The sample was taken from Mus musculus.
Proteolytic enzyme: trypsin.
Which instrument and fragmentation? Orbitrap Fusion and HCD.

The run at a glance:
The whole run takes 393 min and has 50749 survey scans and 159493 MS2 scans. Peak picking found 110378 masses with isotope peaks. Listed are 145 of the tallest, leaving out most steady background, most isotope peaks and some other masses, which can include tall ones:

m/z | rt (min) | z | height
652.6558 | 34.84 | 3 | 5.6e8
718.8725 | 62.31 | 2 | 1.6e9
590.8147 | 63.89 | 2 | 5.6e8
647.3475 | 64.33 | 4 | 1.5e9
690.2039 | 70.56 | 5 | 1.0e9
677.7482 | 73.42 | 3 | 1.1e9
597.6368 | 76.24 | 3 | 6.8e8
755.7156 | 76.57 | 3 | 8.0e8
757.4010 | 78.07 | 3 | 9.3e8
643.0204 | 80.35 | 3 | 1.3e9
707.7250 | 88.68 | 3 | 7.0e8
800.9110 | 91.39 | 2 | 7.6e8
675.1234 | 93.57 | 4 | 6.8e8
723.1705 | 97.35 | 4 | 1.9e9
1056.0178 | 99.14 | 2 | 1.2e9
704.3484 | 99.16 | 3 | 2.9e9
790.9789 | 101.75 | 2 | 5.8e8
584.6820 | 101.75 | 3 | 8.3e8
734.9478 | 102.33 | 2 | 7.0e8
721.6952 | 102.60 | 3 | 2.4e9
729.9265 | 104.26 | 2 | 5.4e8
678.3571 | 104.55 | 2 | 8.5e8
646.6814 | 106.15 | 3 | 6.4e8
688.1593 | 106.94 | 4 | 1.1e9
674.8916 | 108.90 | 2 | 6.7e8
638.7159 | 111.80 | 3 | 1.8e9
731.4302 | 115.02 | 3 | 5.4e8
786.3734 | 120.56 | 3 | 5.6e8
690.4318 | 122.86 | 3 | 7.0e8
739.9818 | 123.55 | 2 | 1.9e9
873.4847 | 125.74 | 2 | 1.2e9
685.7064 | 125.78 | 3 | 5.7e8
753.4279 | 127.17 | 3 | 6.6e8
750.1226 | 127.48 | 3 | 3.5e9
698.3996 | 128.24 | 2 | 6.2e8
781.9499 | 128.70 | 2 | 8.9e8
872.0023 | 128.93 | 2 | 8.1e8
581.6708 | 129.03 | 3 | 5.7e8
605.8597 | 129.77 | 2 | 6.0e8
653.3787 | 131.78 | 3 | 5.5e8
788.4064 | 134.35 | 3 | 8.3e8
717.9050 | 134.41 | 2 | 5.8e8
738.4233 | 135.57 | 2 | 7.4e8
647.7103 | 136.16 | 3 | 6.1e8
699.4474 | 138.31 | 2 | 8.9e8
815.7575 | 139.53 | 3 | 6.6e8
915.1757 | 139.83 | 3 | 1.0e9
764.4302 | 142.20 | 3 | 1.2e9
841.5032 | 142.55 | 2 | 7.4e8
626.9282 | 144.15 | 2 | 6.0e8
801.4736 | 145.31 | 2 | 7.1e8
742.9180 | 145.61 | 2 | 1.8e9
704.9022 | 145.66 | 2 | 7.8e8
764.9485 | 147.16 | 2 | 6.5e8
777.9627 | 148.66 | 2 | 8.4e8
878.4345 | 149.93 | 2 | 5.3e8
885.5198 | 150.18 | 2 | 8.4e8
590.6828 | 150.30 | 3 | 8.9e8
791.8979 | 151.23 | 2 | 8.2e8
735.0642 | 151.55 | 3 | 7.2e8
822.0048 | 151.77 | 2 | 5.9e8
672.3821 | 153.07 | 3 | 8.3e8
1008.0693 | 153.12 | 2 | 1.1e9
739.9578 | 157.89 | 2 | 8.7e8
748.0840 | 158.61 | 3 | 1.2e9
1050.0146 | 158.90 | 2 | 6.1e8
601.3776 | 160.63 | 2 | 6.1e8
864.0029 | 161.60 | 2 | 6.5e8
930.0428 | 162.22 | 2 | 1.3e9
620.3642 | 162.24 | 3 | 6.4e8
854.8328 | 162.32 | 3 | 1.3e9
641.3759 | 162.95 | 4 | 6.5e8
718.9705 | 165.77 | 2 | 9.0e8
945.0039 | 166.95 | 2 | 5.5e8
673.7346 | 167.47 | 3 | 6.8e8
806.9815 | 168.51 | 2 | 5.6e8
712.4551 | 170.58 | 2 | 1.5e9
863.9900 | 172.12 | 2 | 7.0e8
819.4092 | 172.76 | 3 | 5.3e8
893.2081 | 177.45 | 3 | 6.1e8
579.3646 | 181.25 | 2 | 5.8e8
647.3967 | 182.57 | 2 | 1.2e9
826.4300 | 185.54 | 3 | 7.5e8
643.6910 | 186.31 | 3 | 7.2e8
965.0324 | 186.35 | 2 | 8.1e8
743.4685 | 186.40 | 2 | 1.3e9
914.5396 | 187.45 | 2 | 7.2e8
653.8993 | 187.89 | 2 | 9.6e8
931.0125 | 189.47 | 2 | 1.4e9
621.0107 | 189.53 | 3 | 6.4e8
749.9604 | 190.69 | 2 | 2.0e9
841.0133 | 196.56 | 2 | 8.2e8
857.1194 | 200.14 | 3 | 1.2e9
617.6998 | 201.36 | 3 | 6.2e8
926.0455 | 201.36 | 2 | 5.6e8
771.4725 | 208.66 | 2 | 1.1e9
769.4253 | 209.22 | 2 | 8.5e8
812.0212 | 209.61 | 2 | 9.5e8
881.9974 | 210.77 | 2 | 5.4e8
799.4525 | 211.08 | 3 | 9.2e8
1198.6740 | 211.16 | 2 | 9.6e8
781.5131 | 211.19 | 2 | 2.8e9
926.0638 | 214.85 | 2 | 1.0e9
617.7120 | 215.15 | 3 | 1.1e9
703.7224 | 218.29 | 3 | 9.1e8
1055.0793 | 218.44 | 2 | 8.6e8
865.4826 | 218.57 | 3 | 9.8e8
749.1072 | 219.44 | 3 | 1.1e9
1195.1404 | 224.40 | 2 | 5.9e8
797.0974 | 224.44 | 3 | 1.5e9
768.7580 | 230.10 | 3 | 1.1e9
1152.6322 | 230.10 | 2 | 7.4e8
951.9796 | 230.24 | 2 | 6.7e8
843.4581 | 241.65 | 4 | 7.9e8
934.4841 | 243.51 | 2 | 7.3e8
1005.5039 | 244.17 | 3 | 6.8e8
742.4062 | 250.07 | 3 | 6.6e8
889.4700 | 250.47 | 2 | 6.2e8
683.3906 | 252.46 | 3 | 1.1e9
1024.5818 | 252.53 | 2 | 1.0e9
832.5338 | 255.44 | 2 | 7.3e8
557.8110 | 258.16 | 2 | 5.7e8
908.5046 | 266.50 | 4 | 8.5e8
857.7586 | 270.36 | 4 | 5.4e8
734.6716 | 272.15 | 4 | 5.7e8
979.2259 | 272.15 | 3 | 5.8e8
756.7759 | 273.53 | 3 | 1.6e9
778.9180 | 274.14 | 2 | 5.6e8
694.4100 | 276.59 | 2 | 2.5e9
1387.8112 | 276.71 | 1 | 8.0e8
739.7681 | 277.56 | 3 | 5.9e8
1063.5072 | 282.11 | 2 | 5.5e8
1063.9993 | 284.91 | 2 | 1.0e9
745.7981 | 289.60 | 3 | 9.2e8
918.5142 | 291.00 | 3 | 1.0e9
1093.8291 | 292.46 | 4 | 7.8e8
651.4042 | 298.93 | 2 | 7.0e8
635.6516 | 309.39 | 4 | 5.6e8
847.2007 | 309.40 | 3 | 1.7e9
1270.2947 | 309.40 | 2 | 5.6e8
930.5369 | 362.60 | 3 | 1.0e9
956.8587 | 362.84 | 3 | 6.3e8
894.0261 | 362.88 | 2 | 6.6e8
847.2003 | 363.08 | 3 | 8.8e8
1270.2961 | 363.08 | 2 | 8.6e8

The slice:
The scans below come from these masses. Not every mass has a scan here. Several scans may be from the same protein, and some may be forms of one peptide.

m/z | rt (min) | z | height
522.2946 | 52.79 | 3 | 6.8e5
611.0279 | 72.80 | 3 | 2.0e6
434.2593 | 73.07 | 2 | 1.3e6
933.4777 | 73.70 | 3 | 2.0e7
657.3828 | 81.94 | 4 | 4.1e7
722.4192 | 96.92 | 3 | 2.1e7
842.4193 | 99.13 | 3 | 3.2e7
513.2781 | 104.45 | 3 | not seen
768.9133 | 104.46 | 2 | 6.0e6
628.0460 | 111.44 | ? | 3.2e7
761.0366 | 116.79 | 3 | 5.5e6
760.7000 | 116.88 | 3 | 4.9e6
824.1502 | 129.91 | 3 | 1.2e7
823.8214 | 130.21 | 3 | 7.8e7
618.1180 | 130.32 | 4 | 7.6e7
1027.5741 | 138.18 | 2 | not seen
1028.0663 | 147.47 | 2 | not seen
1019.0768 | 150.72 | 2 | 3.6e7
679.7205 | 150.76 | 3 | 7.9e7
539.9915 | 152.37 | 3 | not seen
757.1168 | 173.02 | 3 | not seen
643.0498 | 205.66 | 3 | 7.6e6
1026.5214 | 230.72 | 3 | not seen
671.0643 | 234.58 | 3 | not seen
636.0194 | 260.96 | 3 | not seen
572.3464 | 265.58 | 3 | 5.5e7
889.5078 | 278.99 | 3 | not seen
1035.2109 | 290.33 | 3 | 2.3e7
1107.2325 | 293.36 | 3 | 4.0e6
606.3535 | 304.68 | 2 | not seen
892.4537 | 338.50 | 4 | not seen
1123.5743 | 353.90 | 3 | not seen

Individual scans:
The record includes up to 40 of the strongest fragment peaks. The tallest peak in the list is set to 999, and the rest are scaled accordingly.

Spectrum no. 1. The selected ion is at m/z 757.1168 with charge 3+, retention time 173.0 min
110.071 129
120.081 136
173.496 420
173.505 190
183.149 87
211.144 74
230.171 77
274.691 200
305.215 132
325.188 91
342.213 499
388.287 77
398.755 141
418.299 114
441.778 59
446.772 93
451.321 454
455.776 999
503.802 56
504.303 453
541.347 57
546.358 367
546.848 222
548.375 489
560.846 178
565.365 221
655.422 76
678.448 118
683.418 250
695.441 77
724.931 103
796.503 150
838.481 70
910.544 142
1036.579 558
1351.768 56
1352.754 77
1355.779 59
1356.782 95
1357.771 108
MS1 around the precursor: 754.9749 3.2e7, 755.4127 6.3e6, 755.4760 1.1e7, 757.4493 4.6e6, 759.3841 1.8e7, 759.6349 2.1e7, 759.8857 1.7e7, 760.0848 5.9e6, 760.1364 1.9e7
Marked peaks:
| m/z | ion |
|---|---|
| 451.321 | y1 +K[TMTpro] |
| 565.365 | y2 +N |
| 678.448 | y3 +L |
| 838.481 | y4 +C[Carbamidomethyl] |
| 1036.579 | y6 +PT |
| 418.299 | b1 +[TMTpro]-L |
| 546.358 | b2 +Q |
| 683.418 | b3 +H |
| 342.213 | b3²⁺ |
| 796.503 | b4 +I |
| 398.755 | b4²⁺ |
| 910.544 | b5 +N |
| 455.776 | b5²⁺ |
| 504.303 | b6²⁺ +P |
| 560.846 | b7²⁺ +L |
| 446.772 | b5-H2O²⁺ |
| 655.422 | a3 |
| 183.149 | internal PL-CO |
| 211.144 | internal PL |
| 325.188 | internal INP |
| 110.071 | imm. H |
| 305.215 | cleaved tag |
Call: [TMTpro]-LQHINPLLPTC[Carbamidomethyl]LNK[TMTpro] - very strong, 99%
Protein: Mini-chromosome maintenance complex-binding protein (Mcmbp, Q8R3C0)

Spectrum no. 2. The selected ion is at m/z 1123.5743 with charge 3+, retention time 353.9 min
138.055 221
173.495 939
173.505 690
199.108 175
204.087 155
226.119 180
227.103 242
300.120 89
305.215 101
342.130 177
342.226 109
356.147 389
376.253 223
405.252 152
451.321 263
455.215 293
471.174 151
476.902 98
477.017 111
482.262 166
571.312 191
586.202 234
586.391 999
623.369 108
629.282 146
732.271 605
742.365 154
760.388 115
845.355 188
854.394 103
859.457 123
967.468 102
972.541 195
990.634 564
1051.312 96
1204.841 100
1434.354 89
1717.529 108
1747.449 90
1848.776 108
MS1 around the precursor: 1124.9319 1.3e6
Marked peaks:
| m/z | ion |
|---|---|
| 732.271 | y7 |
| 845.355 | y8 +L |
| 376.253 | b1 +[TMTpro]-A |
| 586.391 | b3 +PL |
| 990.634 | b7 |
| 300.120 | internal PDS |
| 342.130 | internal PED |
| 356.147 | internal PEE |
| 405.252 | internal PLPP |
| 455.215 | internal PEEV |
| 471.174 | internal PEDE |
| 586.202 | internal PEDED |
| 629.282 | internal PDSSLE |
| 305.215 | cleaved tag |
Call: [TMTpro]-APLPPPLPEEVIPQPDSSLEILPEDEDGA - weak, 60%
Protein: TBC1 domain family member 17 (Tbc1d17, Q8BYH7), if the peptide is right

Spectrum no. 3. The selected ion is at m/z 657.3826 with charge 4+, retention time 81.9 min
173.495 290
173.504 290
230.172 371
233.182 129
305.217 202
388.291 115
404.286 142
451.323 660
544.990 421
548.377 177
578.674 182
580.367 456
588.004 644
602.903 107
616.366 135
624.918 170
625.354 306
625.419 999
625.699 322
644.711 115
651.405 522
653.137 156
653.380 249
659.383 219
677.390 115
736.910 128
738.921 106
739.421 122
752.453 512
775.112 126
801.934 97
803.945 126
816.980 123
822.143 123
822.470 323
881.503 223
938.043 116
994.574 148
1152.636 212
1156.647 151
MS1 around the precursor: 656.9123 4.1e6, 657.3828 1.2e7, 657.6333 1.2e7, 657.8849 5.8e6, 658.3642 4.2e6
Marked peaks: nothing assigned
Call: no peptide assigned

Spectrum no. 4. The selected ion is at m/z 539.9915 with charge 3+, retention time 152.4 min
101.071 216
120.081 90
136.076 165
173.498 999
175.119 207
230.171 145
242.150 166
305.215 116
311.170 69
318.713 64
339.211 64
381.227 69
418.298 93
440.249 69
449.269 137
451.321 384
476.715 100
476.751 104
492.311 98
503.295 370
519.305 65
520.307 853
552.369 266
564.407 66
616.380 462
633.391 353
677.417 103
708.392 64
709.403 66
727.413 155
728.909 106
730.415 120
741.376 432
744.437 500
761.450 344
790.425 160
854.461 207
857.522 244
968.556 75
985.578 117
Marked peaks:
| m/z | ion |
|---|---|
| 175.119 | y1 +R |
| 503.295 | y4 +SQL |
| 616.380 | y5 +L |
| 744.437 | y6 +Q |
| 857.522 | y7 +L |
| 985.578 | y8 +Q |
| 449.269 | b2 +[TMTpro]-GS |
| 520.307 | b3 +A |
| 633.391 | b4 +L |
| 761.450 | b5 +Q |
| 727.413 | y6-NH3 |
| 968.556 | y8-NH3 |
| 492.311 | a3 |
| 242.150 | internal LQ |
| 101.071 | imm. Q |
| 305.215 | cleaved tag |
Call: [TMTpro]-GSALQLQLSQLR - very strong, 99%
Protein: RUN and FYVE domain-containing protein 1 (Rufy1, Q8BIJ7)

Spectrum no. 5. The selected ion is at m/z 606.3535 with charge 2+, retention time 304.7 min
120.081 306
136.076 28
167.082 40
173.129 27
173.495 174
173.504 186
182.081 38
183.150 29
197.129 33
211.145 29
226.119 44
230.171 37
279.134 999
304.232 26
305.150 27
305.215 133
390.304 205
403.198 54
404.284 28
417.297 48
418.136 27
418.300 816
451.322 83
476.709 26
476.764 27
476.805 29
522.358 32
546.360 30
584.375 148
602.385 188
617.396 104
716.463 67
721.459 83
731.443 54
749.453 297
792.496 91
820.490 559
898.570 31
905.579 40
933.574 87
Marked peaks:
| m/z | ion |
|---|---|
| 182.081 | y1 +Y |
| 279.134 | y2 +P |
| 418.300 | b1 +[TMTpro]-L |
| 602.385 | b3 +PS |
| 749.453 | b4 +F |
| 820.490 | b5 +A |
| 933.574 | b6 +I |
| 584.375 | b3-H2O |
| 731.443 | b4-H2O |
| 390.304 | a1 |
| 721.459 | a4 |
| 792.496 | a5 |
| 905.579 | a6 |
| 183.150 | internal IP-CO |
| 211.145 | internal IP |
| 403.198 | internal PSFA |
| 120.081 | imm. F |
| 136.076 | imm. Y |
| 305.215 | cleaved tag |
Call: [TMTpro]-LPSFAIPY - very strong, 99%
Protein: Mediator of RNA polymerase II transcription subunit 14 (Med14, A2ABV5)

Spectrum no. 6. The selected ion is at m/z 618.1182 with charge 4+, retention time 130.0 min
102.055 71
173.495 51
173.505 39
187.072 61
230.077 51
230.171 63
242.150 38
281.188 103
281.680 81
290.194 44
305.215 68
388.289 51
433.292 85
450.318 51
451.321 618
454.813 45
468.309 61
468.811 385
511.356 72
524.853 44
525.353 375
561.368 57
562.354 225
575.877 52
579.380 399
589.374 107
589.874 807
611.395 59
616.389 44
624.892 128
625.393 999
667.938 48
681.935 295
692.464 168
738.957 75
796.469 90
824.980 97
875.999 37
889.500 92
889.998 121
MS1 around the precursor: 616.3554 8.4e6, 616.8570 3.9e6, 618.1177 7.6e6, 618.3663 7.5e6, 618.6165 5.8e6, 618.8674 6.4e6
Marked peaks:
| m/z | ion |
|---|---|
| 451.321 | y1 +K[TMTpro] |
| 579.380 | y2 +Q |
| 290.194 | y2²⁺ |
| 692.464 | y3 +L |
| 433.292 | b3²⁺ +[TMTpro]-K[TMTpro]GA |
| 468.811 | b4²⁺ +A |
| 525.353 | b5²⁺ +I |
| 589.874 | b6²⁺ +E |
| 625.393 | b7²⁺ +A |
| 681.935 | b8²⁺ +L |
| 738.957 | b9²⁺ +N |
| 796.469 | b10²⁺ +D |
| 824.980 | b11²⁺ +G |
| 889.500 | b12²⁺ +E |
| 561.368 | y2-H2O |
| 562.354 | y2-NH3 |
| 281.680 | y2-NH3²⁺ |
| 616.389 | b7-H2O²⁺ |
| 187.072 | internal GE |
| 230.077 | internal ND |
| 242.150 | internal LQ |
| 102.055 | imm. E |
| 305.215 | cleaved tag |
| 889.998 | b12²⁺+i |
Call: [TMTpro]-K[TMTpro]GAAIEALNDGELQK[TMTpro] - very strong, 99%
Protein: Hsc70-interacting protein (St13, Q99L47)

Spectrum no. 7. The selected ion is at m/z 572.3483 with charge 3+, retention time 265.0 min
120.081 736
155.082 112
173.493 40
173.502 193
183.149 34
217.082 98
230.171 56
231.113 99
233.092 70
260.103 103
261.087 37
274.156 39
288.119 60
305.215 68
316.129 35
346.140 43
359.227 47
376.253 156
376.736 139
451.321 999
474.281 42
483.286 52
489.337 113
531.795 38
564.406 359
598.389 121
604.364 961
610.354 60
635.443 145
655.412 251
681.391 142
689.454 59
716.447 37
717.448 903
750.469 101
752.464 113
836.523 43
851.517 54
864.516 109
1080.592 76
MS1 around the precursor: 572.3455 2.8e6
Marked peaks:
| m/z | ion |
|---|---|
| 451.321 | y1 +K[TMTpro] |
| 564.406 | y2 +I |
| 635.443 | y3 +A |
| 750.469 | y4 +D |
| 851.517 | y5 +T |
| 376.253 | b1 +[TMTpro]-A |
| 489.337 | b2 +I |
| 604.364 | b3 +D |
| 717.448 | b4 +L |
| 864.516 | b5 +F |
| 1080.592 | b7 +TD |
| 689.454 | a4 |
| 836.523 | a5 |
| 217.082 | internal TD |
| 288.119 | internal TDA |
| 120.081 | imm. F |
| 305.215 | cleaved tag |
Call: [TMTpro]-AIDLFTDAIK[TMTpro] - very strong, 99%
Protein: Hsc70-interacting protein (St13, Q99L47)

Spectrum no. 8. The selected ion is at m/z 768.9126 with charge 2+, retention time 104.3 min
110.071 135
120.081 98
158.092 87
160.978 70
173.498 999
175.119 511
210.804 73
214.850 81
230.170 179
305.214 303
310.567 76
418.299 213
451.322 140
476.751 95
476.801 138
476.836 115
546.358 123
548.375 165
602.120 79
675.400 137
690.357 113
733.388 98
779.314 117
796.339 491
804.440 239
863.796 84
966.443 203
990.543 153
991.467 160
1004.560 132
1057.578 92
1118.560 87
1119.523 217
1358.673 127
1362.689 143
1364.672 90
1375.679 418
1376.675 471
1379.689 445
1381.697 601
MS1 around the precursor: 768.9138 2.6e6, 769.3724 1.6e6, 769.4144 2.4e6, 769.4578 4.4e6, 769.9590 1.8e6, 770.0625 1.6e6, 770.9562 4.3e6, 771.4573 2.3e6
Marked peaks:
| m/z | ion |
|---|---|
| 175.119 | y1 +R |
| 733.388 | y7 |
| 991.467 | y9 +EE |
| 1119.523 | y10 +Q |
| 418.299 | b1 +[TMTpro]-L |
| 546.358 | b2 +Q |
| 675.400 | b3 +E |
| 804.440 | b4 +E |
| 1004.560 | b6 +LS |
| 1362.689 | b10 |
| 158.092 | y1-NH3 |
| 1057.578 | b7-H2O |
| 305.214 | cleaved tag |
Call: [TMTpro]-LQEELSAATDR - very strong, 99%
Protein: RUN and FYVE domain-containing protein 1 (Rufy1, Q8BIJ7)

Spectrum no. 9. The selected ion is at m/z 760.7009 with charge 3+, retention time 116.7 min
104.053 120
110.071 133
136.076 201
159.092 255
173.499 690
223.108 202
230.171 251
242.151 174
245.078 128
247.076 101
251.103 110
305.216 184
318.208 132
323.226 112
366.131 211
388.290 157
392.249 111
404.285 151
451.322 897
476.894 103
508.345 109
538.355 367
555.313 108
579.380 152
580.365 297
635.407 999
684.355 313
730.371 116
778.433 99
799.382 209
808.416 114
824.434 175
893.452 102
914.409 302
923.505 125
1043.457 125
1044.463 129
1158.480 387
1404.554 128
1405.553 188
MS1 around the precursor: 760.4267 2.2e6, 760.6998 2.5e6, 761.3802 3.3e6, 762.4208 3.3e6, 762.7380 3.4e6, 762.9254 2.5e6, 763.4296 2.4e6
Marked peaks:
| m/z | ion |
|---|---|
| 451.322 | y1 +K[TMTpro] |
| 538.355 | y2 +S |
| 635.407 | y3 +P |
| 318.208 | y3²⁺ |
| 392.249 | b1 +[TMTpro]-S |
| 555.313 | b2 +Y |
| 684.355 | b3 +E |
| 799.382 | b4 +D |
| 914.409 | b5 +D |
| 1043.457 | b6 +E |
| 1158.480 | b7 +D |
| 1404.554 | b9 +MD |
| 242.151 | internal LQ |
| 245.078 | internal ED |
| 247.076 | internal DM |
| 104.053 | imm. M |
| 136.076 | imm. Y |
| 305.216 | cleaved tag |
| 1044.463 | b6+i |
| 1405.553 | b9+i |
Call: [TMTpro]-SYEDDEDMDLQPSK[TMTpro] - very strong, 99%
Protein: Mini-chromosome maintenance complex-binding protein (Mcmbp, Q8R3C0)

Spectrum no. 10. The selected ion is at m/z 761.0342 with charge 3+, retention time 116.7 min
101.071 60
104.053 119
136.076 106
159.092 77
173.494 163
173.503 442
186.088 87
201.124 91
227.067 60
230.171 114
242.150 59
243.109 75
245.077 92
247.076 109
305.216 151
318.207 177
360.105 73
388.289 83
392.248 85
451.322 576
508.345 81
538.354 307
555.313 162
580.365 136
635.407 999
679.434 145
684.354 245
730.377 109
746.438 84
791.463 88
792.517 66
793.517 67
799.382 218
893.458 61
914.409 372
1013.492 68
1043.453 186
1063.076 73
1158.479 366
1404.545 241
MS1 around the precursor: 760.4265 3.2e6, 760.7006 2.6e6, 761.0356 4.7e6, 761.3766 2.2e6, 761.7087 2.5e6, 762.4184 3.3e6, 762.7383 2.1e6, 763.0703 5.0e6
Marked peaks:
| m/z | ion |
|---|---|
| 451.322 | y1 +K[TMTpro] |
| 538.354 | y2 +S |
| 635.407 | y3 +P |
| 318.207 | y3²⁺ |
| 392.248 | b1 +[TMTpro]-S |
| 555.313 | b2 +Y |
| 684.354 | b3 +E |
| 799.382 | b4 +D |
| 914.409 | b5 +D |
| 1043.453 | b6 +E |
| 1158.479 | b7 +D |
| 1404.545 | b9 +MD |
| 746.438 | y4-NH3 |
| 227.067 | internal ED-H2O |
| 242.150 | internal LQ |
| 245.077 | internal ED |
| 247.076 | internal DM |
| 360.105 | internal EDD |
| 101.071 | imm. Q |
| 104.053 | imm. M |
| 136.076 | imm. Y |
| 305.216 | cleaved tag |
Call: [TMTpro]-SYEDDEDMDLQPSK[TMTpro] via the M+1 peak - very strong, 99%
Protein: Mini-chromosome maintenance complex-binding protein (Mcmbp, Q8R3C0)

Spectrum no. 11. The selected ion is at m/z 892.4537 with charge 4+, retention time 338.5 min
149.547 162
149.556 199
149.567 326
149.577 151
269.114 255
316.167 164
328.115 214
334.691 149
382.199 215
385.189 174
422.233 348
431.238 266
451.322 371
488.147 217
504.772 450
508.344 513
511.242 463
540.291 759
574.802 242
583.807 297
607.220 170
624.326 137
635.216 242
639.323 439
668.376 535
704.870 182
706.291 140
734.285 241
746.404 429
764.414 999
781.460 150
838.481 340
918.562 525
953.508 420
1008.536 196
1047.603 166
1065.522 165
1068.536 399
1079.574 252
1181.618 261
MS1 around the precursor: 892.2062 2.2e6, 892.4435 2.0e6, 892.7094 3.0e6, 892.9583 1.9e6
Marked peaks: nothing assigned
Call: no peptide assigned

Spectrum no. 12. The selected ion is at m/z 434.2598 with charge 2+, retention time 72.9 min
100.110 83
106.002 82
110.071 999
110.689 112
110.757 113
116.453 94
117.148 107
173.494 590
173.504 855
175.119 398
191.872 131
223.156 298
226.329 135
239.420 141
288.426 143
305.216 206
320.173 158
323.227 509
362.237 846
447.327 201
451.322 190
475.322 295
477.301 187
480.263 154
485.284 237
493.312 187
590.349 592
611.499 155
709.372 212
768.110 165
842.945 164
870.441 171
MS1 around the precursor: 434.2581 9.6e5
Marked peaks: nothing assigned
Call: not identified

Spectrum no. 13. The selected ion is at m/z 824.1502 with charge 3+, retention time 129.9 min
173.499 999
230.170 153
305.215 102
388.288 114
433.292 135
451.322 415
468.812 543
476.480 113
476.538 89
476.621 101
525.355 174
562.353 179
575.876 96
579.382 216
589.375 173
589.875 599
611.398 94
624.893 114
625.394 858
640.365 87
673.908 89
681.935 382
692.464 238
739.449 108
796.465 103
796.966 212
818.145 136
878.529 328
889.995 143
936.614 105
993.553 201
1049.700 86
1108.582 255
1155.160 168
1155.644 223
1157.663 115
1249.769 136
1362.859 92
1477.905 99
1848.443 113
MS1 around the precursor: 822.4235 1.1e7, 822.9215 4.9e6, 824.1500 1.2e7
Against scan 6, the neutral mass is about 0.99 Da heavier. Recurring here: that scan's b4²⁺, b5²⁺, b6²⁺, b7²⁺, b8²⁺, y1, y2 and y3. Moved by the same mass, divided by the ion's charge: that scan's b9²⁺ to 739.449, b10²⁺ to 796.966, b12²⁺ to 889.995.
Marked peaks:
| m/z | ion |
|---|---|
| 451.322 | y1 +K[TMTpro] |
| 579.382 | y2 +Q |
| 692.464 | y3 +L |
| 878.529 | y5 +GE |
| 993.553 | y6 +D |
| 1108.582 | y7 +N[Deamidated] |
| 433.292 | b3²⁺ +[TMTpro]-K[TMTpro]GA |
| 936.614 | b4 +A |
| 468.812 | b4²⁺ |
| 1049.700 | b5 +I |
| 525.355 | b5²⁺ |
| 589.875 | b6²⁺ +E |
| 1249.769 | b7 +A |
| 625.394 | b7²⁺ |
| 1362.859 | b8 +L |
| 681.935 | b8²⁺ |
| 1477.905 | b9 +N[Deamidated] |
| 739.449 | b9²⁺ |
| 796.966 | b10²⁺ +D |
| 889.995 | b12²⁺ +GE |
| 562.353 | y2-NH3 |
| 818.145 | p-H2O³⁺ |
| 305.215 | cleaved tag |
Call: [TMTpro]-K[TMTpro]GAAIEALN[Deamidated]DGELQK[TMTpro] - very strong, 99%
Protein: Hsc70-interacting protein (St13, Q99L47)

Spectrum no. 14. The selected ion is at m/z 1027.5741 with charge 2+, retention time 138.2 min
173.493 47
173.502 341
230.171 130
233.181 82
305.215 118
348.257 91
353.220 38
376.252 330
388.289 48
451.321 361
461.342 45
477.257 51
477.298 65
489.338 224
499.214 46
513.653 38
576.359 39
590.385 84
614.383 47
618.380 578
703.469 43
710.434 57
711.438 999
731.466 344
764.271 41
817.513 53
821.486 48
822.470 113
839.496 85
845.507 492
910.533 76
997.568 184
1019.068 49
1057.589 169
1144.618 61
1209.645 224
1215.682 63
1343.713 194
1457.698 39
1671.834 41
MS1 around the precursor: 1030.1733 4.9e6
Marked peaks:
| m/z | ion |
|---|---|
| 451.321 | y1 +K[TMTpro] |
| 614.383 | y2 +Y |
| 711.438 | y3 +P |
| 839.496 | y4 +Q |
| 910.533 | y5 +A |
| 997.568 | y6 +S |
| 1209.645 | y8 +PD |
| 376.252 | b1 +[TMTpro]-A |
| 489.338 | b2 +I |
| 618.380 | b3 +E |
| 731.466 | b4 +I |
| 845.507 | b5 +N |
| 1057.589 | b7 +PD |
| 1144.618 | b8 +S |
| 1343.713 | b10 +AQ |
| 821.486 | y4-H2O |
| 822.470 | y4-NH3 |
| 348.257 | a1 |
| 461.342 | a2 |
| 590.385 | a3 |
| 703.469 | a4 |
| 817.513 | a5 |
| 1019.068 | p-NH3²⁺ |
| 499.214 | internal PDSAQ |
| 305.215 | cleaved tag |
Call: [TMTpro]-AIEINPDSAQPYK[TMTpro] - very strong, 99%
Protein: Hsc70-interacting protein (St13, Q99L47)

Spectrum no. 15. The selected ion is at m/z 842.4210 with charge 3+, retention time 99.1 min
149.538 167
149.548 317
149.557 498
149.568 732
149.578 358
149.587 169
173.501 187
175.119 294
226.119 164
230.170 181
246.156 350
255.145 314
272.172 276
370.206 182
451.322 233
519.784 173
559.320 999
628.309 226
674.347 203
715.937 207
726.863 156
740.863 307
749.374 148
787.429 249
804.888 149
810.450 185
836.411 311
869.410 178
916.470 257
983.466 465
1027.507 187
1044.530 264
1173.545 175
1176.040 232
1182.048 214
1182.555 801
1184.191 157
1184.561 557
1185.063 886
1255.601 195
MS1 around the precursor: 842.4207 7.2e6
Marked peaks:
| m/z | ion |
|---|---|
| 175.119 | y1 +R |
| 272.172 | y2 +P |
| 559.320 | y5 +LSS |
| 674.347 | y6 +D |
| 787.429 | y7 +L |
| 916.470 | y8 +E |
| 1044.530 | y9 +Q |
| 370.206 | b3²⁺ +[TMTpro]-YRD |
| 519.784 | b6²⁺ +VAE |
| 1255.601 | b8 +C[Carbamidomethyl]G |
| 628.309 | b8²⁺ |
| 740.863 | b10²⁺ +PQ |
| 804.888 | b11²⁺ +Q |
| 869.410 | b12²⁺ +E |
| 983.466 | b14²⁺ +LD |
| 255.145 | y2-NH3 |
| 1027.507 | y9-NH3 |
| 836.411 | p-NH3³⁺ |
| 226.119 | internal PQ |
Call: [TMTpro]-YRDVAEC[Carbamidomethyl]GPQQELDLSSPR via the M+1 peak - very strong, 99%
Protein: Mini-chromosome maintenance complex-binding protein (Mcmbp, Q8R3C0)

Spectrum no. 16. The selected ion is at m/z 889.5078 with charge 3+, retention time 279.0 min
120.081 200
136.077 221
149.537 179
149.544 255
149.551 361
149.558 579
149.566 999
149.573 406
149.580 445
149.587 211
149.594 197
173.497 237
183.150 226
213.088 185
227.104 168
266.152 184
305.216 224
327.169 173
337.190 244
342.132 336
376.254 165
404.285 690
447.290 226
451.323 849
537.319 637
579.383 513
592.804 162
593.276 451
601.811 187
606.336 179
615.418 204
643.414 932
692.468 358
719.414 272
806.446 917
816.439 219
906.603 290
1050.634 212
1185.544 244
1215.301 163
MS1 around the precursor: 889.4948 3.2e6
Marked peaks:
| m/z | ion |
|---|---|
| 451.323 | y1 +K[TMTpro] |
| 579.383 | y2 +Q |
| 692.468 | y3 +I |
| 906.603 | y5 +TL |
| 404.285 | b1 +[TMTpro]-V |
| 719.414 | b4 +PSM |
| 806.446 | b5 +S |
| 305.216 | cleaved tag |
Call: [TMTpro]-VPSMSPESTLLNAQTLIQK[TMTpro] via the M+1 peak - strong, 90%
Protein: Nesprin-2 (Syne2, Q6ZWQ0)

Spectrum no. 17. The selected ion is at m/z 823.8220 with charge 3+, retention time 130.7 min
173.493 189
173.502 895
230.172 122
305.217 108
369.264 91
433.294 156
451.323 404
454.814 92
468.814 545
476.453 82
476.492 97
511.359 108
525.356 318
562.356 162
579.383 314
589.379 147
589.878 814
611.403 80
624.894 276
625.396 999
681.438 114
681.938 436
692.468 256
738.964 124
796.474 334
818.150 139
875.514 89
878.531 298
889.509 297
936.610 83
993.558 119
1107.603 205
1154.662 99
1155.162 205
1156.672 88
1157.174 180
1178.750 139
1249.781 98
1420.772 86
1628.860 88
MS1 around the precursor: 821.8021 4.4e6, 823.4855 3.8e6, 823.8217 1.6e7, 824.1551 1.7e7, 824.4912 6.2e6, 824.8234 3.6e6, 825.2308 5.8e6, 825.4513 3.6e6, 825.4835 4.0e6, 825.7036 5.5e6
The same neutral mass as scan 6, in a different charge state. Recurring here: scan 6's b7²⁺, b8²⁺, b9²⁺, b10²⁺, b12²⁺, y1, y2 and y3.
Marked peaks:
| m/z | ion |
|---|---|
| 451.323 | y1 +K[TMTpro] |
| 579.383 | y2 +Q |
| 692.468 | y3 +L |
| 878.531 | y5 +GE |
| 993.558 | y6 +D |
| 1107.603 | y7 +N |
| 1420.772 | y10 +EAL |
| 369.264 | b1²⁺ +[TMTpro]-K[TMTpro] |
| 433.294 | b3²⁺ +GA |
| 936.610 | b4 +A |
| 468.814 | b4²⁺ |
| 525.356 | b5²⁺ +I |
| 1178.750 | b6 +E |
| 589.878 | b6²⁺ |
| 1249.781 | b7 +A |
| 625.396 | b7²⁺ |
| 681.938 | b8²⁺ +L |
| 738.964 | b9²⁺ +N |
| 796.474 | b10²⁺ +D |
| 889.509 | b12²⁺ +GE |
| 562.356 | y2-NH3 |
| 818.150 | p-NH3³⁺ |
| 305.217 | cleaved tag |
Call: [TMTpro]-K[TMTpro]GAAIEALNDGELQK[TMTpro] - very strong, 99%
Protein: Hsc70-interacting protein (St13, Q99L47)

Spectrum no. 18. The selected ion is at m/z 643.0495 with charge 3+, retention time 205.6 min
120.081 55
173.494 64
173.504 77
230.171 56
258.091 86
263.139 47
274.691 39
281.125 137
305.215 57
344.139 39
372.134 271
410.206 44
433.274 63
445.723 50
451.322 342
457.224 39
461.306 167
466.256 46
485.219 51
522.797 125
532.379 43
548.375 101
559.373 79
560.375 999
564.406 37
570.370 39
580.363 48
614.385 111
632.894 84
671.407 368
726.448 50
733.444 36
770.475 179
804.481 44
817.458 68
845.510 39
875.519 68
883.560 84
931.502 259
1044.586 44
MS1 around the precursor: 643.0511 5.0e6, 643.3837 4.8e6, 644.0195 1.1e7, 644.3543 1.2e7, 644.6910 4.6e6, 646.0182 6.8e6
Marked peaks:
| m/z | ion |
|---|---|
| 451.322 | y1 +K[TMTpro] |
| 614.385 | y2 +Y |
| 671.407 | y3 +G |
| 770.475 | y4 +V |
| 883.560 | y5 +L |
| 461.306 | b2 +[TMTpro]-GV |
| 560.375 | b3 +V |
| 817.458 | b5 +PC[Carbamidomethyl] |
| 931.502 | b6 +N |
| 1044.586 | b7 +I |
| 532.379 | a3 |
| 258.091 | internal PC[Carbamidomethyl] |
| 372.134 | internal PC[Carbamidomethyl]N |
| 485.219 | internal PC[Carbamidomethyl]NI |
| 305.215 | cleaved tag |
Call: [TMTpro]-GVVPC[Carbamidomethyl]NILVGYK[TMTpro] - very strong, 99%
Protein: Serine incorporator 1 (Serinc1, Q9QZI8)

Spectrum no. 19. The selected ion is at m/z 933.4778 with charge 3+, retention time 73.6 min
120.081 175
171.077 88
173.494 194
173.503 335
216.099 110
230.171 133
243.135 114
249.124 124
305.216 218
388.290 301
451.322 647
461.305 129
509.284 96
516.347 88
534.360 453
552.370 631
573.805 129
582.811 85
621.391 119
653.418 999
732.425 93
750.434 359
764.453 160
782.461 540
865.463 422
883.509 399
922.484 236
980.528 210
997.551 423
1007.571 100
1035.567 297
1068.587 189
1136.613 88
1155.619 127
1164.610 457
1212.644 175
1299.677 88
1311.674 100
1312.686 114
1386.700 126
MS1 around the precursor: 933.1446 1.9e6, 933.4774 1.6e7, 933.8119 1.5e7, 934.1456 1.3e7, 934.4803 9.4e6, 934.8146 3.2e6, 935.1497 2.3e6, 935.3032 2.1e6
Marked peaks: nothing assigned
Call: none found

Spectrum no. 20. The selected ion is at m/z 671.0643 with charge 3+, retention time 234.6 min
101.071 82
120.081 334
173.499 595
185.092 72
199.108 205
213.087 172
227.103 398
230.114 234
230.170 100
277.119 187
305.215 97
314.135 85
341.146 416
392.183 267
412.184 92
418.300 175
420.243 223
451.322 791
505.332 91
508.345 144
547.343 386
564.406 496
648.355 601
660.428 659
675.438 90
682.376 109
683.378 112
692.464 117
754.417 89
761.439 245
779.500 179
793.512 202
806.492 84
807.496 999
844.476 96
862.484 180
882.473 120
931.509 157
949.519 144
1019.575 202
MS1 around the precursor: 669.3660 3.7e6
Marked peaks:
| m/z | ion |
|---|---|
| 451.322 | y1 +K[TMTpro] |
| 564.406 | y2 +L |
| 692.464 | y3 +Q |
| 793.512 | y4 +T |
| 418.300 | b1 +[TMTpro]-L |
| 547.343 | b2 +E |
| 660.428 | b3 +L |
| 807.496 | b4 +F |
| 1019.575 | b6 +PD |
| 675.438 | y3-NH3 |
| 779.500 | a4 |
| 185.092 | internal PD-CO |
| 213.087 | internal PD |
| 230.114 | internal TQ |
| 341.146 | internal PDQ |
| 412.184 | internal PDQA |
| 101.071 | imm. Q |
| 120.081 | imm. F |
| 305.215 | cleaved tag |
Call: [TMTpro]-LELFPDQATQLK[TMTpro] - very strong, 99%
Protein: Mediator of RNA polymerase II transcription subunit 14 (Med14, A2ABV5)

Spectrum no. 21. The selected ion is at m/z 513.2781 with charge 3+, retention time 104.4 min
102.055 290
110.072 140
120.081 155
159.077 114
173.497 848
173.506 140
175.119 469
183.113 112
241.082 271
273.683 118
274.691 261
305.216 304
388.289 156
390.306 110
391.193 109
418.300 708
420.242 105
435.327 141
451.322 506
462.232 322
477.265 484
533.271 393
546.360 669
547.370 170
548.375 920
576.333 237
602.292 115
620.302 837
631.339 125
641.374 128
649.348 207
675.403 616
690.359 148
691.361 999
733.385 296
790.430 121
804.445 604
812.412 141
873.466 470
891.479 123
Marked peaks:
| m/z | ion |
|---|---|
| 175.119 | y1 +R |
| 391.193 | y3 +TD |
| 462.232 | y4 +A |
| 533.271 | y5 +A |
| 620.302 | y6 +S |
| 733.385 | y7 +L |
| 418.300 | b1 +[TMTpro]-L |
| 546.360 | b2 +Q |
| 675.403 | b3 +E |
| 804.445 | b4 +E |
| 602.292 | y6-H2O |
| 390.306 | a1 |
| 102.055 | imm. E |
| 305.216 | cleaved tag |
Call: [TMTpro]-LQEELSAATDR via the M+1 peak - very strong, 99%
Protein: RUN and FYVE domain-containing protein 1 (Rufy1, Q8BIJ7)

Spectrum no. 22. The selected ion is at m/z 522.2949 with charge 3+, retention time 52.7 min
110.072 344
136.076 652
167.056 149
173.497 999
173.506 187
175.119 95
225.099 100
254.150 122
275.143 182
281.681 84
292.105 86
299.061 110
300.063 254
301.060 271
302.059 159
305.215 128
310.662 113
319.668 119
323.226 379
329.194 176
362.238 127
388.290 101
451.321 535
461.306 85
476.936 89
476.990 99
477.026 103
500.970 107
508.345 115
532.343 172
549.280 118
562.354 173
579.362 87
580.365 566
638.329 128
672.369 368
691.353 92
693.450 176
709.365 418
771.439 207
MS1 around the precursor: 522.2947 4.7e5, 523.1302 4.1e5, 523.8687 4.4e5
Marked peaks:
| m/z | ion |
|---|---|
| 451.321 | y1 +K[TMTpro] |
| 580.365 | y2 +E |
| 693.450 | y3 +L |
| 225.099 | b2 +HS |
| 638.329 | b6 |
| 319.668 | b6²⁺ |
| 709.365 | b7 +A |
| 562.354 | y2-H2O |
| 281.681 | y2-H2O²⁺ |
| 549.280 | b5-H2O |
| 275.143 | b5-H2O²⁺ |
| 310.662 | b6-H2O²⁺ |
| 691.353 | b7-H2O |
| 110.072 | imm. H |
| 136.076 | imm. Y |
| 305.215 | cleaved tag |
Call: HSLQTAAYLEK[TMTpro] - very strong, 99%
Protein: Nesprin-2 (Syne2, Q6ZWQ0)

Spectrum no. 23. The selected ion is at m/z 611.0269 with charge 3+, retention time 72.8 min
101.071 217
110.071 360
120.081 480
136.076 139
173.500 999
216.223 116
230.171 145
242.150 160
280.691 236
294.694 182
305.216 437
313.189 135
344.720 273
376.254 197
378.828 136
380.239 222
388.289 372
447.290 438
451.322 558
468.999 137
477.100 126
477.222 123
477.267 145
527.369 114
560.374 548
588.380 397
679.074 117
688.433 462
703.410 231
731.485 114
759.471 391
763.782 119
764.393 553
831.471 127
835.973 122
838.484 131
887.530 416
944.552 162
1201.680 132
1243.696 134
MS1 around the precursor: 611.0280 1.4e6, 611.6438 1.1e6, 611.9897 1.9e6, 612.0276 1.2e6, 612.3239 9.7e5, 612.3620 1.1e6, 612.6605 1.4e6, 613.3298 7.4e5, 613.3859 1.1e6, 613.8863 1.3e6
Marked peaks:
| m/z | ion |
|---|---|
| 451.322 | y1 +K[TMTpro] |
| 588.380 | y2 +H |
| 294.694 | y2²⁺ |
| 703.410 | y3 +D |
| 831.471 | y4 +Q |
| 944.552 | y5 +L |
| 376.254 | b1 +[TMTpro]-A |
| 447.290 | b2 +A |
| 560.374 | b3 +L |
| 688.433 | b4 +Q |
| 759.471 | b5 +A |
| 887.530 | b6 +Q |
| 1243.696 | b9 +LQD |
| 242.150 | internal LQ |
| 313.189 | internal ALQ |
| 101.071 | imm. Q |
| 110.071 | imm. H |
| 305.216 | cleaved tag |
Call: [TMTpro]-AALQAQLQDHK[TMTpro] - very strong, 99%
Protein: Nesprin-2 (Syne2, Q6ZWQ0)

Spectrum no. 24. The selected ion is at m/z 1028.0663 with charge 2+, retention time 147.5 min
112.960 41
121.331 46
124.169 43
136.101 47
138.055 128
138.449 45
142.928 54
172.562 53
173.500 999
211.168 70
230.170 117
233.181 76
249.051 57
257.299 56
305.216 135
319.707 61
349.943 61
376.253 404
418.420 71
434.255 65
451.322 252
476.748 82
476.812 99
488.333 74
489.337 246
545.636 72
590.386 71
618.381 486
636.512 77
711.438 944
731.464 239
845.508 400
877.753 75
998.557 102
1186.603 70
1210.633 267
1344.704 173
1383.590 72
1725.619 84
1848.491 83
Relative to scan 14, the neutral mass is about 0.98 Da heavier. Shared peaks include that scan's b1, b2, b3, b4, b5, y1 and y3. Shifted by that mass: that scan's b10 to 1344.704, y6 to 998.557, y8 to 1210.633.
Marked peaks:
| m/z | ion |
|---|---|
| 451.322 | y1 +K[TMTpro] |
| 711.438 | y3 +PY |
| 998.557 | y6 +SAQ[Deamidated] |
| 1210.633 | y8 +PD |
| 376.253 | b1 +[TMTpro]-A |
| 489.337 | b2 +I |
| 618.381 | b3 +E |
| 731.464 | b4 +I |
| 845.508 | b5 +N |
| 1344.704 | b10 |
| 590.386 | a3 |
| 305.216 | cleaved tag |
Call: [TMTpro]-AIEINPDSAQ[Deamidated]PYK[TMTpro] - very strong, 98%
Protein: Hsc70-interacting protein (St13, Q99L47)

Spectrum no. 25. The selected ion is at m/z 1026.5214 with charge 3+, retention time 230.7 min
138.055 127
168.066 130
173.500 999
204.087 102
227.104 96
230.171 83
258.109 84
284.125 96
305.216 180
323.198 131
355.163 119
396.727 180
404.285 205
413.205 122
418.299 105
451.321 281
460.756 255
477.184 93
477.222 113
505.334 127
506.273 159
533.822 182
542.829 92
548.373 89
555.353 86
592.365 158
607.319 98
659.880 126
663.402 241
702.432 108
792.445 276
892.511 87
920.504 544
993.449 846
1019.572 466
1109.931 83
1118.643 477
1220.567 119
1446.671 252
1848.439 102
Marked peaks:
| m/z | ion |
|---|---|
| 506.273 | y4 |
| 607.319 | y5 +T |
| 993.449 | y8 +PC[Carbamidomethyl]E |
| 1220.567 | y11 +GAV |
| 1446.671 | y13 +PE |
| 404.285 | b1 +[TMTpro]-V |
| 505.334 | b2 +T |
| 592.365 | b3 +S |
| 663.402 | b4 +A |
| 792.445 | b5 +E |
| 920.504 | b6 +Q |
| 1019.572 | b7 +V |
| 1118.643 | b8 +V |
| 892.511 | a6 |
| 227.104 | internal PE |
| 258.109 | internal EQ |
| 284.125 | internal PEG |
| 355.163 | internal PEGA |
| 413.205 | internal PSLD |
| 305.216 | cleaved tag |
Call: [TMTpro]-VTSAEQVVPSLDTPEGAVPC[Carbamidomethyl]ETPSFR - very strong, 99%
Protein: RNA polymerase II-associated protein 1 (Rpap1, Q80TE0)

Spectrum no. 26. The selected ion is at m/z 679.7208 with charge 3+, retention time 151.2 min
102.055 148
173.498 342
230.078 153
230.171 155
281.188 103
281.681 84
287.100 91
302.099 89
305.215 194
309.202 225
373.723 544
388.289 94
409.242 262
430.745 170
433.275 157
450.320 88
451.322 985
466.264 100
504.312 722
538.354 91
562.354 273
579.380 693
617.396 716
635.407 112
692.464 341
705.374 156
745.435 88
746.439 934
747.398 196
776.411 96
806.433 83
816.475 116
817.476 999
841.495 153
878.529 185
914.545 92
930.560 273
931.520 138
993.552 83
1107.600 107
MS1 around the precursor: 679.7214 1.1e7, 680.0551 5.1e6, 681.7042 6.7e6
Compared with scan 6, this peptide measures about 432.30 Da lighter. Shared peaks include that scan's y1, y2 and y3.
Marked peaks:
| m/z | ion |
|---|---|
| 451.322 | y1 +K[TMTpro] |
| 579.380 | y2 +Q |
| 692.464 | y3 +L |
| 878.529 | y5 +GE |
| 993.552 | y6 +D |
| 1107.600 | y7 +N |
| 433.275 | b2 +[TMTpro]-GA |
| 504.312 | b3 +A |
| 617.396 | b4 +I |
| 746.439 | b5 +E |
| 817.476 | b6 +A |
| 930.560 | b7 +L |
| 562.354 | y2-NH3 |
| 281.681 | y2-NH3²⁺ |
| 230.078 | internal ND |
| 287.100 | internal NDG |
| 302.099 | internal DGE |
| 102.055 | imm. E |
| 305.215 | cleaved tag |
Call: [TMTpro]-GAAIEALNDGELQK[TMTpro] - very strong, 99%
Protein: Hsc70-interacting protein (St13, Q99L47)

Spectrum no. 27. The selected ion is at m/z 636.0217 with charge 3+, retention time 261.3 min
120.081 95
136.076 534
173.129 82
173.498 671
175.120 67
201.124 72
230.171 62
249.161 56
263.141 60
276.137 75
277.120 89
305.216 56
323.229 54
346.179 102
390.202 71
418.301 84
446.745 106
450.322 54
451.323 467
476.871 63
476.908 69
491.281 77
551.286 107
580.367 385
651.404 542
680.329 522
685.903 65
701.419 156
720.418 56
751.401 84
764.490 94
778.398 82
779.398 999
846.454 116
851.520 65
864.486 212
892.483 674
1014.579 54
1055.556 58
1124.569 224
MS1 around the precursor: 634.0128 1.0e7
Marked peaks:
| m/z | ion |
|---|---|
| 451.323 | y1 +K[TMTpro] |
| 580.367 | y2 +E |
| 651.404 | y3 +A |
| 764.490 | y4 +I |
| 851.520 | y5 +S |
| 1014.579 | y6 +Y |
| 551.286 | b2 +[TMTpro]-MD |
| 680.329 | b3 +E |
| 779.398 | b4 +V |
| 892.483 | b5 +L |
| 1055.556 | b6 +Y |
| 1124.569 | b7-H2O |
| 751.401 | a4 |
| 864.486 | a5 |
| 173.129 | internal SI-CO |
| 201.124 | internal SI |
| 136.076 | imm. Y |
| 305.216 | cleaved tag |
Call: [TMTpro]-MDEVLYSIAEK[TMTpro] - very strong, 99%
Protein: Thioredoxin-like protein 4A (Txnl4a, P83877)

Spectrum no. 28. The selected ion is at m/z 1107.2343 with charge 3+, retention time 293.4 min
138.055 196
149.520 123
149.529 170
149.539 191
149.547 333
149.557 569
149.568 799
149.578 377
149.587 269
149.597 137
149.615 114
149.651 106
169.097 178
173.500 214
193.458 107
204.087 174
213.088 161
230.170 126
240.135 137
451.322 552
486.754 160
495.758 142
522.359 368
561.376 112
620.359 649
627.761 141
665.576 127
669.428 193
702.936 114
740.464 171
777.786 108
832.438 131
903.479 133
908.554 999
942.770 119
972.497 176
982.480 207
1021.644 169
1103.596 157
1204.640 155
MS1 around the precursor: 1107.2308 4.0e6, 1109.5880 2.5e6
Marked peaks:
| m/z | ion |
|---|---|
| 451.322 | y1 +K[TMTpro] |
| 522.359 | y2 +A |
| 669.428 | y3 +F |
| 740.464 | y4 +A |
| 908.554 | y6 +PA |
| 1021.644 | y7 +L |
| 620.359 | b3 +[TMTpro]-SLD |
| 832.438 | b5 +PD |
| 903.479 | b6 +A |
| 1103.596 | b8 +SL |
| 1204.640 | b9 +T |
| 972.497 | b7-H2O |
| 169.097 | internal PA |
| 213.088 | internal DP |
| 240.135 | internal PAA |
Call: [TMTpro]-SLDPDASLTSFDEVDSGEQLPAAFAK[TMTpro] via the M+1 peak - strong, 90%
Protein: Nesprin-2 (Syne2, Q6ZWQ0)

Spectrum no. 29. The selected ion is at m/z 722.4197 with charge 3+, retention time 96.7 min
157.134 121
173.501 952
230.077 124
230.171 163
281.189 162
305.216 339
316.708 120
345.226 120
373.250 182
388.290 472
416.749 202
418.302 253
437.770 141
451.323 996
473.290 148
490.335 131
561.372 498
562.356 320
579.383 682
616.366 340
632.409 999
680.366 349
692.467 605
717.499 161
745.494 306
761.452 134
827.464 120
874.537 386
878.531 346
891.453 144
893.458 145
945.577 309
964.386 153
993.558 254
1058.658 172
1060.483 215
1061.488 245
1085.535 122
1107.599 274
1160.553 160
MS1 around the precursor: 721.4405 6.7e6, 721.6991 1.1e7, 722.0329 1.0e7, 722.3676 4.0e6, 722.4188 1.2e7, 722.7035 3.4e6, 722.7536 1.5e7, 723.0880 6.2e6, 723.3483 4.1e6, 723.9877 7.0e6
Relative to scan 6, the neutral mass is about 304.21 Da lighter. The peaks in common include scan 6's y1, y2 and y3. Shifted by that mass, divided by the ion's charge: that scan's b3²⁺ to 281.189, b4²⁺ to 316.708, b5²⁺ to 373.250, b6²⁺ to 437.770, b7²⁺ to 473.290.
Marked peaks:
| m/z | ion |
|---|---|
| 451.323 | y1 +K[TMTpro] |
| 579.383 | y2 +Q |
| 692.467 | y3 +L |
| 878.531 | y5 +GE |
| 993.558 | y6 +D |
| 1107.599 | y7 +N |
| 490.335 | b2 +K[TMTpro]G |
| 561.372 | b3 +A |
| 281.189 | b3²⁺ |
| 632.409 | b4 +A |
| 316.708 | b4²⁺ |
| 745.494 | b5 +I |
| 373.250 | b5²⁺ |
| 874.537 | b6 +E |
| 437.770 | b6²⁺ |
| 945.577 | b7 +A |
| 473.290 | b7²⁺ |
| 1058.658 | b8 +L |
| 562.356 | y2-NH3 |
| 717.499 | a5 |
| 230.077 | internal ND |
| 305.216 | cleaved tag |
Call: K[TMTpro]GAAIEALNDGELQK[TMTpro] - strong, 90%; alternatively [TMTpro]-KGAAIEALNDGELQK[TMTpro] - very weak, 5%
Protein: Hsc70-interacting protein (St13, Q99L47)

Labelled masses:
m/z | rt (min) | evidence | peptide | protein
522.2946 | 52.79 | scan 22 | HSLQTAAYLEK[TMTpro] | Syne2
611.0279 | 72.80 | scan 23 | [TMTpro]-AALQAQLQDHK[TMTpro] | Syne2
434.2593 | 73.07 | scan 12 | unknown | -
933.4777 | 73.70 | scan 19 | unknown | -
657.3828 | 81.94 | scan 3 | unknown | -
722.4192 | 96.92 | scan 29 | K[TMTpro]GAAIEALNDGELQK[TMTpro] (site uncertain) | St13
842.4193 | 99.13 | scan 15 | [TMTpro]-YRDVAEC[Carbamidomethyl]GPQQELDLSSPR via the M+1 peak | Mcmbp
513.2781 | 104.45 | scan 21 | [TMTpro]-LQEELSAATDR via the M+1 peak | Rufy1
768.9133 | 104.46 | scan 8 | [TMTpro]-LQEELSAATDR | Rufy1
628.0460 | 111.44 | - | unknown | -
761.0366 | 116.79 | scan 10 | [TMTpro]-SYEDDEDMDLQPSK[TMTpro] via the M+1 peak | Mcmbp
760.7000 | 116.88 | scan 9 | [TMTpro]-SYEDDEDMDLQPSK[TMTpro] | Mcmbp
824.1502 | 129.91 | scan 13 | [TMTpro]-K[TMTpro]GAAIEALN[Deamidated]DGELQK[TMTpro] | St13
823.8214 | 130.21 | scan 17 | [TMTpro]-K[TMTpro]GAAIEALNDGELQK[TMTpro] | St13
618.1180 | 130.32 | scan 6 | [TMTpro]-K[TMTpro]GAAIEALNDGELQK[TMTpro] | St13
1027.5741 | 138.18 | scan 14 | [TMTpro]-AIEINPDSAQPYK[TMTpro] | St13
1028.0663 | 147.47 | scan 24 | [TMTpro]-AIEINPDSAQ[Deamidated]PYK[TMTpro] | St13
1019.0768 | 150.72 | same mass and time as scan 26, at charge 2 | [TMTpro]-GAAIEALNDGELQK[TMTpro] | St13
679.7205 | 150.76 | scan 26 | [TMTpro]-GAAIEALNDGELQK[TMTpro] | St13
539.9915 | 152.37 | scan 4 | [TMTpro]-GSALQLQLSQLR | Rufy1
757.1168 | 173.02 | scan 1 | [TMTpro]-LQHINPLLPTC[Carbamidomethyl]LNK[TMTpro] | Mcmbp
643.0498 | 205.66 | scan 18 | [TMTpro]-GVVPC[Carbamidomethyl]NILVGYK[TMTpro] | Serinc1
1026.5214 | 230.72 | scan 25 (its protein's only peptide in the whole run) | [TMTpro]-VTSAEQVVPSLDTPEGAVPC[Carbamidomethyl]ETPSFR | Rpap1 (rests on one peptide)
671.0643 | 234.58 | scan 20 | [TMTpro]-LELFPDQATQLK[TMTpro] | Med14
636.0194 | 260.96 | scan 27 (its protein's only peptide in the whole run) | [TMTpro]-MDEVLYSIAEK[TMTpro] | Txnl4a (rests on one peptide)
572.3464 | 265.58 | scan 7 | [TMTpro]-AIDLFTDAIK[TMTpro] | St13
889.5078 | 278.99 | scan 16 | [TMTpro]-VPSMSPESTLLNAQTLIQK[TMTpro] via the M+1 peak | Syne2
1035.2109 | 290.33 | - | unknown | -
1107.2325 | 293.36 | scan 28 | [TMTpro]-SLDPDASLTSFDEVDSGEQLPAAFAK[TMTpro] via the M+1 peak | Syne2
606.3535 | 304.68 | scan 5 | [TMTpro]-LPSFAIPY | Med14
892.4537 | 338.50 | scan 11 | unknown | -
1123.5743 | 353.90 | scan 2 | [TMTpro]-APLPPPLPEEVIPQPDSSLEILPEDEDGA (uncertain) | Tbc1d17, if the peptide is right

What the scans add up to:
- Scans 1, 9, 10 and 15: 3 peptides of Mini-chromosome maintenance complex-binding protein (Mcmbp, Q8R3C0). These scans cover residues 102-120, 167-180 and 315-328 of its 642 residues.
- Scans 4, 8 and 21: 2 peptides of RUN and FYVE domain-containing protein 1 (Rufy1, Q8BIJ7). These scans cover residues 343-353 and 534-545 of its 712 residues.
- Scans 5 and 20: 2 peptides of Mediator of RNA polymerase II transcription subunit 14 (Med14, A2ABV5). These scans cover residues 155-162 and 1327-1338 of its 1459 residues.
- Scans 6, 7, 13, 14, 17, 24, 26 and 29: 4 peptides of Hsc70-interacting protein (St13, Q99L47). These scans cover residues 117-141 and 173-185 of its 371 residues.
- Scans 16, 22, 23 and 28: 4 peptides of Nesprin-2 (Syne2, Q6ZWQ0). These scans cover residues 3063-3081, 4756-4766, 5459-5469 and 6755-6780 of its 6874 residues.